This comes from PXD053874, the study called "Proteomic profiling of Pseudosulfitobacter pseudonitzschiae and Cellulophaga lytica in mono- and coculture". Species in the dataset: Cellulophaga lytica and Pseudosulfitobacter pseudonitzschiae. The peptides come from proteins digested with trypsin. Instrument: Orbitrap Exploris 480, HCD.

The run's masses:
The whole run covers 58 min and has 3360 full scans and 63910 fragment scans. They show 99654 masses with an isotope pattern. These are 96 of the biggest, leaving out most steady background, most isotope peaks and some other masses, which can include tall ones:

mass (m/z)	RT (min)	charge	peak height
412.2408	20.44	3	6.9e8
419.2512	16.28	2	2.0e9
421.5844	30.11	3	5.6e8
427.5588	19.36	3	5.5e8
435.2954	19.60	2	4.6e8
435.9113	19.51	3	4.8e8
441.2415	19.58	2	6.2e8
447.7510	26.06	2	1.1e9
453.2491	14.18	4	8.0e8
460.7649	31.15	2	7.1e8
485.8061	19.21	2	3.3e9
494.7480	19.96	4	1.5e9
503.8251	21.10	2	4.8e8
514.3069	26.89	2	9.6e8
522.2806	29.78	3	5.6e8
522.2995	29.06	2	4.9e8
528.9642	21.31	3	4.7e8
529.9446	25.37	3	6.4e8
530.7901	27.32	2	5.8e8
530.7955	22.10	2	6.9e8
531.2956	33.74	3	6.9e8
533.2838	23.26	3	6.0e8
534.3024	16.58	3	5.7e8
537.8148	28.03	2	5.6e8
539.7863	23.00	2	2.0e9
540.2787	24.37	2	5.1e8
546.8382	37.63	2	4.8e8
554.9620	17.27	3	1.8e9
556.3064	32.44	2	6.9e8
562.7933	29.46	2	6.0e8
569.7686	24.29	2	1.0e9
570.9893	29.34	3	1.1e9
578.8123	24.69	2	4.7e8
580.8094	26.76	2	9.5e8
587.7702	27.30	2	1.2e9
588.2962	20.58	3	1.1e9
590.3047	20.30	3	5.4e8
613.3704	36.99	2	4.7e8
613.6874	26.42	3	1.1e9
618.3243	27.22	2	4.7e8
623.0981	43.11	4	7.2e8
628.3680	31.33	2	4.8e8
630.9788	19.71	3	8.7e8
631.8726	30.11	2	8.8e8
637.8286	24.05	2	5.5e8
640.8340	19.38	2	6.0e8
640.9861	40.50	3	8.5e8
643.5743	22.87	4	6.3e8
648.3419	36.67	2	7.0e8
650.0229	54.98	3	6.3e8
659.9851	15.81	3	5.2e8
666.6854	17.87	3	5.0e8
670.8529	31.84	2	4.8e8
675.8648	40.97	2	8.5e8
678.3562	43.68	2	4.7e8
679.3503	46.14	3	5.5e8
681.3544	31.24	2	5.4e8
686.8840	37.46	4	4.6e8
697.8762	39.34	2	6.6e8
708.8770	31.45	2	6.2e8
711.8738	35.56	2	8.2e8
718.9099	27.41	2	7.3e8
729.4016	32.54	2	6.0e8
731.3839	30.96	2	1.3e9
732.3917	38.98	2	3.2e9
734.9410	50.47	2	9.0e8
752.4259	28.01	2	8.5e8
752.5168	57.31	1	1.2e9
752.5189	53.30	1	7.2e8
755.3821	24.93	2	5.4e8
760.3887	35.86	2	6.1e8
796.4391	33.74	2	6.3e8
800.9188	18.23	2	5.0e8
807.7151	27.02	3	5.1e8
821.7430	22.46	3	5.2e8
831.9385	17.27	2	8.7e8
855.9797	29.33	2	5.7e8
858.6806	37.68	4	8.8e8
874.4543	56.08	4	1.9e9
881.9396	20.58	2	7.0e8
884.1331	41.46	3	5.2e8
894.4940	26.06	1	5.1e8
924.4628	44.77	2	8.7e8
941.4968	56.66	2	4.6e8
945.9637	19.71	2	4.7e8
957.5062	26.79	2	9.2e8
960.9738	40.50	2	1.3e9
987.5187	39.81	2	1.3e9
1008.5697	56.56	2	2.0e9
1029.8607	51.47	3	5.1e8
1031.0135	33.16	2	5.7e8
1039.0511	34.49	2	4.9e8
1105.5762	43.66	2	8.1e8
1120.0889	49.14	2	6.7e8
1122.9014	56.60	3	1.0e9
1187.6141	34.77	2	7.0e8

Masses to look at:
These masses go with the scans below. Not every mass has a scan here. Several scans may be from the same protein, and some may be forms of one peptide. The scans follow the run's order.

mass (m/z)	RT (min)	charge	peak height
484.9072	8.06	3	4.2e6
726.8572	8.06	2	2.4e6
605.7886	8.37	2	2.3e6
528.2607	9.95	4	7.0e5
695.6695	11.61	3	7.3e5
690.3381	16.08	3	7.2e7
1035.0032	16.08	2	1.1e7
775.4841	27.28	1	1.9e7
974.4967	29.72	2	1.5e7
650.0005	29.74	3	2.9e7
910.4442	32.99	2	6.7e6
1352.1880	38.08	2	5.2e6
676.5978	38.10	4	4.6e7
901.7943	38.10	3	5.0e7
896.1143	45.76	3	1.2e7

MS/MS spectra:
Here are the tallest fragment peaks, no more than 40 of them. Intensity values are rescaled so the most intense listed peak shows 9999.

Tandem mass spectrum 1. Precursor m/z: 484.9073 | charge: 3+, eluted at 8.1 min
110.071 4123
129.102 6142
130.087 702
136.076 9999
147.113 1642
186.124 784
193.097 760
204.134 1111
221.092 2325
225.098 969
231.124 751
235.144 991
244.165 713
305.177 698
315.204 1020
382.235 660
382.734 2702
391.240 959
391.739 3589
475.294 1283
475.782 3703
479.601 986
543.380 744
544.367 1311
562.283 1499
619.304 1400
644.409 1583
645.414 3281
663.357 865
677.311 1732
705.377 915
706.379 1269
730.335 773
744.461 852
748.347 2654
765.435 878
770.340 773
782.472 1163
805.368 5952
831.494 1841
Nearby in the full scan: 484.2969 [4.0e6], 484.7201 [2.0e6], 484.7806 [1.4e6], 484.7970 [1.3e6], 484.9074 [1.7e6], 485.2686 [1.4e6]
Sequence: NKATQYQNEAASK
Confidence: fairly confident
Other possibilities: none in contention
From: Outer membrane chaperone Skp (OmpH) (Celly_1948, F0RD69)
Explained peaks: 147.113 is y1; 305.177 is y3; 619.304 is y6; 129.102 is y1-H2O; 130.087 is y1-NH3; 730.335 is y7-NH3; 136.076 is imm(Y)

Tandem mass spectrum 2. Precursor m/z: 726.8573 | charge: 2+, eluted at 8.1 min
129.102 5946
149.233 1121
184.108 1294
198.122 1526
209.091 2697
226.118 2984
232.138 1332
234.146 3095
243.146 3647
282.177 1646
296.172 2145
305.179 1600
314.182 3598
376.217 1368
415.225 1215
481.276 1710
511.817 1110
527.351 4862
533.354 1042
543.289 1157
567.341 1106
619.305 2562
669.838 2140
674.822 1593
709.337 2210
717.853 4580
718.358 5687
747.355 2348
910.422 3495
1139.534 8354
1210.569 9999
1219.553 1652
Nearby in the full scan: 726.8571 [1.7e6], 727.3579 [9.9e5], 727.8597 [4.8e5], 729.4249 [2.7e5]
Sequence: NKATQYQNEAASK
Confidence: confident
Other possibilities: none in contention
From: Outer membrane chaperone Skp (OmpH) (Celly_1948, F0RD69)
Explained peaks: 234.146 is y2; 305.179 is y3; 376.217 is y4; 619.305 is y6; 747.355 is y7; 910.422 is y8; 1139.534 is y10; 1210.569 is y11; 669.838 is y12^2; 243.146 is b2; 314.182 is b3; 415.225 is b4; 543.289 is b5; 1219.553 is b11; 129.102 is y1-H2O; 226.118 is b2-NH3; 296.172 is b3-H2O; 717.853 is p-H2O^2; 718.358 is p-NH3^2

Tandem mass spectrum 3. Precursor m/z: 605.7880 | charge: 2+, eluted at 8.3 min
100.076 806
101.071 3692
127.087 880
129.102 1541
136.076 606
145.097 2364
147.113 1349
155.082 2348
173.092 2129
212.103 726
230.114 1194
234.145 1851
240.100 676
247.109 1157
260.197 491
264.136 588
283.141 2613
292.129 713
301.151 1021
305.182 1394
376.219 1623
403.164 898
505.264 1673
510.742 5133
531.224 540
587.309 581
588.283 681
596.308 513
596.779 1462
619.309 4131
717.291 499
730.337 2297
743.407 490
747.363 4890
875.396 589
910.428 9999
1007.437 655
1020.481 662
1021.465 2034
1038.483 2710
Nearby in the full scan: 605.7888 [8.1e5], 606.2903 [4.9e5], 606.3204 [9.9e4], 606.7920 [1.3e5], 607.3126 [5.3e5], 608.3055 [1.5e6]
Against scan 2, this peptide measures about 242.14 Da lighter. The peaks in common include that scan's y2, y3, y4, y6, y7 and y8. Shifted by that mass: scan 2's b4 to 173.092 (b2 here), b5 to 301.151 (b3 here).
Sequence: ATQYQNEAASK
Confidence: confident
Other possibilities: none in contention
From: Outer membrane chaperone Skp (OmpH) (Celly_1948, F0RD69)
Explained peaks: 147.113 is y1; 234.145 is y2; 305.182 is y3; 376.219 is y4; 505.264 is y5; 619.309 is y6; 747.363 is y7; 910.428 is y8; 1038.483 is y9; 173.092 is b2; 301.151 is b3; 129.102 is y1-H2O; 730.337 is y7-NH3; 1020.481 is y9-H2O; 1021.465 is y9-NH3; 510.742 is y9-H2O^2; 155.082 is b2-H2O; 283.141 is b3-H2O; 145.097 is a2; 596.779 is p-H2O^2; 212.103 is TQ-H2O internal; 230.114 is TQ internal; 264.136 is QY-CO internal; 292.129 is QY internal; 101.071 is imm(Q); 136.076 is imm(Y)

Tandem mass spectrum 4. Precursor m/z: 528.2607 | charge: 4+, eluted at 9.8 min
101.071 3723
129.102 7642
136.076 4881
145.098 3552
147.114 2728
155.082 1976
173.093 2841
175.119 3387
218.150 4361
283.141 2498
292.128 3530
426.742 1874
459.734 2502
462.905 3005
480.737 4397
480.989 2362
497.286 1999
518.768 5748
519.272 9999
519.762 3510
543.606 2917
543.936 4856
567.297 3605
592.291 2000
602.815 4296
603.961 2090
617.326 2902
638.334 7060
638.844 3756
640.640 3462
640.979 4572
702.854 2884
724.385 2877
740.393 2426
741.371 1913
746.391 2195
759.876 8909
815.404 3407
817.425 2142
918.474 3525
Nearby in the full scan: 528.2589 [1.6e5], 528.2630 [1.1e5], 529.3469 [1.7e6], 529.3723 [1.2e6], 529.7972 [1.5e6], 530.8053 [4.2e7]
Sequence: ATQYQNEAASKTAEENAKR
Confidence: confident
Other possibilities: none in contention
From: Outer membrane chaperone Skp (OmpH) (Celly_1948, F0RD69)
Explained peaks: 175.119 is y1; 459.734 is y8^2; 567.297 is y10^2; 602.815 is y11^2; 638.334 is y12^2; 702.854 is y13^2; 759.876 is y14^2; 603.961 is y16^3; 173.093 is b2; 155.082 is b2-H2O; 283.141 is b3-H2O; 145.098 is a2; 292.128 is QY internal; 101.071 is imm(Q); 136.076 is imm(Y)

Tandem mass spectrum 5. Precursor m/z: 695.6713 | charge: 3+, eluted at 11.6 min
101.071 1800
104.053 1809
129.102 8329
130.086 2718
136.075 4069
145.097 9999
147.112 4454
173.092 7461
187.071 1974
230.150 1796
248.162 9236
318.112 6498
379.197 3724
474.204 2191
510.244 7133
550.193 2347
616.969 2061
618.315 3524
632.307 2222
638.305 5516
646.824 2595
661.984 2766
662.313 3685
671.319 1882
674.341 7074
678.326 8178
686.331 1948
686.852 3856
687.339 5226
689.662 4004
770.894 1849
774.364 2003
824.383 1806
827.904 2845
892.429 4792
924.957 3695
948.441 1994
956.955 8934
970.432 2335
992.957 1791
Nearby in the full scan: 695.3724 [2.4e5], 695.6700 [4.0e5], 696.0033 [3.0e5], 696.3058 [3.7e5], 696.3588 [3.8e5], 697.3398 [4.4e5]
Sequence: TAEENAKREQEIM[Oxidation]TYQK
Confidence: confident
Other possibilities: none in contention
From: Outer membrane chaperone Skp (OmpH) (Celly_1948, F0RD69)
Explained peaks: 147.112 is y1; 686.331 is y5; 671.319 is y10^2; 770.894 is y12^2; 827.904 is y13^2; 892.429 is y14^2; 956.955 is y15^2; 638.305 is y15^3; 661.984 is y16^3; 173.092 is b2; 824.383 is b14^2; 129.102 is y1-H2O; 130.086 is y1-NH3; 662.313 is y10-H2O^2; 924.957 is y15-CH4SO^2; 948.441 is y15-NH3^2; 145.097 is a2; 689.662 is p-H2O^3; 101.071 is imm(Q); 104.053 is imm(M); 136.075 is imm(Y)

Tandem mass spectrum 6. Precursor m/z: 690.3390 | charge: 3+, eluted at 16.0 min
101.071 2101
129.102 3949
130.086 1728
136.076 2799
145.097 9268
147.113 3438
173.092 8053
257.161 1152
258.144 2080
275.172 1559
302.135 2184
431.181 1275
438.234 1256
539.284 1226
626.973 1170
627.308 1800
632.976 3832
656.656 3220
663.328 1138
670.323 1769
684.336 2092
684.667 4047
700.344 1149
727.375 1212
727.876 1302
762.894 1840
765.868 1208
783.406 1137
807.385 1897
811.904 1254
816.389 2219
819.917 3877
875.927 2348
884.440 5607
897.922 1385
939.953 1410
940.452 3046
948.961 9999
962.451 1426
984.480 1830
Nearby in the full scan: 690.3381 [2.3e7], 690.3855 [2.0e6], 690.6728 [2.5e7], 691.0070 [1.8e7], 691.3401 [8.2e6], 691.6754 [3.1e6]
Compared with scan 5, the neutral mass is about 16.00 Da lighter. Shared peaks include that scan's b2 and y1. Shifted by that mass, divided by the ion's charge: scan 5's b14^2 to 816.389, y5 to 670.323, y10^2 to 663.328, y12^2 to 762.894, y13^2 to 819.917.
Sequence: TAEENAKREQEIMTYQK
Confidence: confident
Other possibilities: none in contention
From: Outer membrane chaperone Skp (OmpH) (Celly_1948, F0RD69)
Explained peaks: 147.113 is y1; 275.172 is y2; 438.234 is y3; 539.284 is y4; 670.323 is y5; 783.406 is y6; 663.328 is y10^2; 727.375 is y11^2; 762.894 is y12^2; 819.917 is y13^2; 884.440 is y14^2; 948.961 is y15^2; 632.976 is y15^3; 984.480 is y16^2; 656.656 is y16^3; 173.092 is b2; 302.135 is b3; 431.181 is b4; 700.344 is b12^2; 765.868 is b13^2; 816.389 is b14^2; 897.922 is b15^2; 129.102 is y1-H2O; 130.086 is y1-NH3; 257.161 is y2-H2O; 258.144 is y2-NH3; 875.927 is y14-NH3^2; 939.953 is y15-H2O^2; 940.452 is y15-NH3^2; 807.385 is b14-H2O^2; 145.097 is a2; 684.336 is p-H2O^3; 684.667 is p-NH3^3; 101.071 is imm(Q); 136.076 is imm(Y); 727.876 is y11^2+i

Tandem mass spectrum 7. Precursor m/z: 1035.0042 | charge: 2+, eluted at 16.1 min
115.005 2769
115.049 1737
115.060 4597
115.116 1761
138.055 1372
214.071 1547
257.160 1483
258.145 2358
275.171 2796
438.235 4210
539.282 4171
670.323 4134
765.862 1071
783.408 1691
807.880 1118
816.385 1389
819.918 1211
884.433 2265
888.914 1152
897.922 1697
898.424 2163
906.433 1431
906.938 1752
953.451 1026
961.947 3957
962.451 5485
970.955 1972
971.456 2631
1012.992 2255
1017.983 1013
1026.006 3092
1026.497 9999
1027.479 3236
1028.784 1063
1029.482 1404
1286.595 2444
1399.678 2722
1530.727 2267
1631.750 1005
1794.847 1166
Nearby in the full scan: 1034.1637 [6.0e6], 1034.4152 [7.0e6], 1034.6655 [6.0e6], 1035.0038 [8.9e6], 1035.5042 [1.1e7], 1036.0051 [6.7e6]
Same neutral mass as scan 6, in a different charge state and at about the same time. The peaks in common include that scan's b15^2, y2, y3, y4, y5, y6, y13^2 and y14^2.
Sequence: TAEENAKREQEIMTYQK
Confidence: confident
Other possibilities: none in contention
From: Outer membrane chaperone Skp (OmpH) (Celly_1948, F0RD69)
Explained peaks: 275.171 is y2; 438.235 is y3; 539.282 is y4; 670.323 is y5; 783.408 is y6; 819.918 is y13^2; 884.433 is y14^2; 1029.482 is b9; 1286.595 is b11; 1399.678 is b12; 1530.727 is b13; 765.862 is b13^2; 1631.750 is b14; 816.385 is b14^2; 1794.847 is b15; 897.922 is b15^2; 961.947 is b16^2; 257.160 is y2-H2O; 258.145 is y2-NH3; 807.880 is b14-NH3^2; 888.914 is b15-H2O^2; 1026.006 is p-H2O^2; 1026.497 is p-NH3^2; 898.424 is b15^2+i; 962.451 is b16^2+i

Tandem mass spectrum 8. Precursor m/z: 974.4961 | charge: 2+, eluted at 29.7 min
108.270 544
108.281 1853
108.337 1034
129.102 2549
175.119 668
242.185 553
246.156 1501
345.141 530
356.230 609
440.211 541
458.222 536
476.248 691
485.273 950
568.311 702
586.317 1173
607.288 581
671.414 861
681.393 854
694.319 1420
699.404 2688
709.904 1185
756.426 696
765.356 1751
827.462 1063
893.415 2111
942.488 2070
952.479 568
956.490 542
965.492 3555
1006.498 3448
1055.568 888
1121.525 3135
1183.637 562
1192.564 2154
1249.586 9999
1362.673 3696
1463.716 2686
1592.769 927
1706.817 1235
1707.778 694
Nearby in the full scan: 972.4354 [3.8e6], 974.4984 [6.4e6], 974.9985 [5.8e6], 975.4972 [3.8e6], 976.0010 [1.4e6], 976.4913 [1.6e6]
Sequence: KLNETLGADIQASMTEAR
Confidence: confident
Other possibilities: none in contention
From: Outer membrane chaperone Skp (OmpH) (Celly_1948, F0RD69)
Explained peaks: 175.119 is y1; 246.156 is y2; 476.248 is y4; 607.288 is y5; 694.319 is y6; 765.356 is y7; 893.415 is y8; 1006.498 is y9; 1121.525 is y10; 1192.564 is y11; 1249.586 is y12; 1362.673 is y13; 1463.716 is y14; 1592.769 is y15; 1706.817 is y16; 242.185 is b2; 356.230 is b3; 485.273 is b4; 586.317 is b5; 699.404 is b6; 756.426 is b7; 827.462 is b8; 942.488 is b9; 1055.568 is b10; 1183.637 is b11; 568.311 is b5-H2O; 681.393 is b6-H2O; 965.492 is p-H2O^2; 345.141 is NET internal; 458.222 is LNET internal

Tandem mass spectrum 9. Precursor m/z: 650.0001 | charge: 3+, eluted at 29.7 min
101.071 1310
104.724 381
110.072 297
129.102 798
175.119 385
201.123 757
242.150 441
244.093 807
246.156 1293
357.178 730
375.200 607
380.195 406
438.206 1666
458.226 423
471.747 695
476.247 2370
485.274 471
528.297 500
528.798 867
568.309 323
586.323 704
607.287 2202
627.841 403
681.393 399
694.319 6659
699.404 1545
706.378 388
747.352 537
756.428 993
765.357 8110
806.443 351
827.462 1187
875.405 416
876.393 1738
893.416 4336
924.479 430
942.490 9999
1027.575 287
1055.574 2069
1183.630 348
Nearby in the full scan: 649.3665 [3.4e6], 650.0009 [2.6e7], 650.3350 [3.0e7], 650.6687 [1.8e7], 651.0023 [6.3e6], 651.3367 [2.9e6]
Same neutral mass as scan 8, at another charge and at about the same time. The peaks in common include that scan's b11, y1, y2, y4, y5, y6, y7 and y8.
Sequence: KLNETLGADIQASMTEAR
Confidence: confident
Other possibilities: none in contention
From: Outer membrane chaperone Skp (OmpH) (Celly_1948, F0RD69)
Explained peaks: 175.119 is y1; 246.156 is y2; 375.200 is y3; 476.247 is y4; 607.287 is y5; 694.319 is y6; 765.357 is y7; 893.416 is y8; 485.274 is b4; 586.323 is b5; 699.404 is b6; 756.428 is b7; 827.462 is b8; 942.490 is b9; 471.747 is b9^2; 1055.574 is b10; 1183.630 is b11; 627.841 is b12^2; 747.352 is y7-H2O; 875.405 is y8-H2O; 876.393 is y8-NH3; 438.206 is y8-H2O^2; 568.309 is b5-H2O; 681.393 is b6-H2O; 924.479 is b9-H2O; 1027.575 is a10; 242.150 is IQ internal; 244.093 is NE internal; 357.178 is LNE internal; 458.226 is LNET internal; 101.071 is imm(Q)

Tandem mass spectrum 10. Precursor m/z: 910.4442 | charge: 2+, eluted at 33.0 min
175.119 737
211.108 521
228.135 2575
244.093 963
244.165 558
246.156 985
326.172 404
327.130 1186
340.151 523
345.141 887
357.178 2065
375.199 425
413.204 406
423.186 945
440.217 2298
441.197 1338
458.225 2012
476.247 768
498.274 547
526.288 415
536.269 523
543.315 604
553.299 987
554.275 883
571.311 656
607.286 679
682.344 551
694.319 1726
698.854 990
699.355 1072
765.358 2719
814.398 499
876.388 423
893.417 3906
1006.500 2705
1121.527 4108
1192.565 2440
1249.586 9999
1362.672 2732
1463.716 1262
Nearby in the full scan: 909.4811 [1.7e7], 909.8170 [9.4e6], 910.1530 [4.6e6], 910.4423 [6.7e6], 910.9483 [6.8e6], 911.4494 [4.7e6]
Relative to scan 8, this peptide measures about 128.10 Da lighter. Recurring here: that scan's y7, y8, y9, y10, y11, y12, y13 and y14. Moved by the same mass: that scan's b4 to 357.178 (b3 here), b5 to 458.225 (b4 here), b6 to 571.311 (b5 here), b9 to 814.398 (b8 here).
Sequence: LNETLGADIQASMTEAR
Confidence: fairly confident
Other possibilities: none in contention
From: Outer membrane chaperone Skp (OmpH) (Celly_1948, F0RD69)
Explained peaks: 175.119 is y1; 246.156 is y2; 375.199 is y3; 476.247 is y4; 607.286 is y5; 694.319 is y6; 765.358 is y7; 893.417 is y8; 1006.500 is y9; 1121.527 is y10; 1192.565 is y11; 1249.586 is y12; 1362.672 is y13; 1463.716 is y14; 228.135 is b2; 357.178 is b3; 458.225 is b4; 571.311 is b5; 814.398 is b8; 876.388 is y8-NH3; 211.108 is b2-NH3; 340.151 is b3-NH3; 440.217 is b4-H2O; 441.197 is b4-NH3; 553.299 is b5-H2O; 682.344 is b7-NH3; 543.315 is a5; 244.093 is NE internal; 327.130 is NET-H2O internal; 345.141 is NET internal

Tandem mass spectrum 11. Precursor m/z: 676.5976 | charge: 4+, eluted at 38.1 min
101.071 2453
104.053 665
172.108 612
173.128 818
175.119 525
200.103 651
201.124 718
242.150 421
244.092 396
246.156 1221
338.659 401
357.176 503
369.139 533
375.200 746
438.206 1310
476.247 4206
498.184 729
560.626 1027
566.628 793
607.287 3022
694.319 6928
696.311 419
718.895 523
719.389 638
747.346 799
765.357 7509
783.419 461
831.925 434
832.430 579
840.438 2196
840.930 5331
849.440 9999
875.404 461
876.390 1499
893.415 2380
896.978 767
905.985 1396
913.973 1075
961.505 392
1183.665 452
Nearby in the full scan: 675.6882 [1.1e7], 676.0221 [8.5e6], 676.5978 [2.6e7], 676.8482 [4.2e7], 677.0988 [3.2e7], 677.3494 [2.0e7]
Against scan 9, the neutral mass is about 755.38 Da heavier. Shared peaks include that scan's y1, y2, y3, y4, y5, y6, y7 and y8. Shifted by that mass, divided by the ion's charge: scan 9's b9^2 to 849.440 (b16^2 here).
Sequence: QADAELKKLNETLGADIQASMTEAR
Confidence: fairly confident
Other possibilities: none in contention
From: Outer membrane chaperone Skp (OmpH) (Celly_1948, F0RD69)
Explained peaks: 175.119 is y1; 246.156 is y2; 375.200 is y3; 476.247 is y4; 607.287 is y5; 694.319 is y6; 765.357 is y7; 893.415 is y8; 200.103 is b2; 849.440 is b16^2; 566.628 is b16^3; 905.985 is b17^2; 338.659 is y6-H2O^2; 747.346 is y7-H2O; 875.404 is y8-H2O; 876.390 is y8-NH3; 438.206 is y8-H2O^2; 369.139 is b4-NH3; 498.184 is b5-NH3; 718.895 is b13-H2O^2; 719.389 is b13-NH3^2; 783.419 is b15-NH3^2; 840.438 is b16-H2O^2; 840.930 is b16-NH3^2; 896.978 is b17-H2O^2; 961.505 is b18-NH3^2; 101.071 is a1; 172.108 is a2; 242.150 is IQ internal; 244.092 is NE internal; 357.176 is LNE internal; 104.053 is imm(M)

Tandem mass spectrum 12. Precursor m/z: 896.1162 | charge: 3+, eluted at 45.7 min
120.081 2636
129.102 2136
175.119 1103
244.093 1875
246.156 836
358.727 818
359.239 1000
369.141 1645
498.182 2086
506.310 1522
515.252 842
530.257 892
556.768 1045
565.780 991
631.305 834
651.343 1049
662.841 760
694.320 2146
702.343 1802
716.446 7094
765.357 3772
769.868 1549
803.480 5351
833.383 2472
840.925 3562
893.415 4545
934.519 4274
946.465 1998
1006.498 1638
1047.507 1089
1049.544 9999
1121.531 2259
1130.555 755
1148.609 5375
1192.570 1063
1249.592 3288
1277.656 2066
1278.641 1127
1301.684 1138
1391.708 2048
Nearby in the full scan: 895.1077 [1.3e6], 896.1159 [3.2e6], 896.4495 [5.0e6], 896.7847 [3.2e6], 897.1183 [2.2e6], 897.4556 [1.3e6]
Against scan 11, this peptide measures about 17.03 Da lighter. Recurring here: that scan's y1, y2, y6, y7 and y8. Moved by the same mass, divided by the ion's charge: that scan's b16^2 to 840.925.
Sequence: [Gln->pyro-Glu]-QADAELKKLNETLGADIQASMTEAR
Confidence: confident
Other possibilities: none in contention
From: Outer membrane chaperone Skp (OmpH) (Celly_1948, F0RD69)
Explained peaks: 175.119 is y1; 246.156 is y2; 694.320 is y6; 765.357 is y7; 893.415 is y8; 1006.498 is y9; 1121.531 is y10; 1192.570 is y11; 1249.592 is y12; 369.141 is b4; 498.182 is b5; 662.841 is b12^2; 840.925 is b16^2; 244.093 is GAD internal

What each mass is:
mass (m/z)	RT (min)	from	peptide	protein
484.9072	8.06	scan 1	NKATQYQNEAASK	Outer membrane chaperone Skp (OmpH) (F0RD69)
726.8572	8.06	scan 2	NKATQYQNEAASK	Outer membrane chaperone Skp (OmpH) (F0RD69)
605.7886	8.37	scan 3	ATQYQNEAASK	Outer membrane chaperone Skp (OmpH) (F0RD69)
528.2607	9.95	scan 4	ATQYQNEAASKTAEENAKR	Outer membrane chaperone Skp (OmpH) (F0RD69)
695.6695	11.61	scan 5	TAEENAKREQEIM[Oxidation]TYQK	Outer membrane chaperone Skp (OmpH) (F0RD69)
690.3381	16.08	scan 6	TAEENAKREQEIMTYQK	Outer membrane chaperone Skp (OmpH) (F0RD69)
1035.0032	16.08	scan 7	TAEENAKREQEIMTYQK	Outer membrane chaperone Skp (OmpH) (F0RD69)
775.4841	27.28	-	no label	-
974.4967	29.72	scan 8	KLNETLGADIQASMTEAR	Outer membrane chaperone Skp (OmpH) (F0RD69)
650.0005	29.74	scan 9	KLNETLGADIQASMTEAR	Outer membrane chaperone Skp (OmpH) (F0RD69)
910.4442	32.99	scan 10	LNETLGADIQASMTEAR	Outer membrane chaperone Skp (OmpH) (F0RD69)
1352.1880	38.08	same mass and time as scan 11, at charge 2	QADAELKKLNETLGADIQASMTEAR	Outer membrane chaperone Skp (OmpH) (F0RD69)
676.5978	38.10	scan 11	QADAELKKLNETLGADIQASMTEAR	Outer membrane chaperone Skp (OmpH) (F0RD69)
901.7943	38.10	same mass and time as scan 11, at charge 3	QADAELKKLNETLGADIQASMTEAR	Outer membrane chaperone Skp (OmpH) (F0RD69)
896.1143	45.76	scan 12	[Gln->pyro-Glu]-QADAELKKLNETLGADIQASMTEAR	Outer membrane chaperone Skp (OmpH) (F0RD69)

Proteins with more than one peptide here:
- Scans 1, 2, 3, 4, 5, 6, 7, 8, 9, 10, 11 and 12: 7 peptides of Outer membrane chaperone Skp (OmpH) (Celly_1948, F0RD69). These scans cover residues 44-98 of its 169 residues.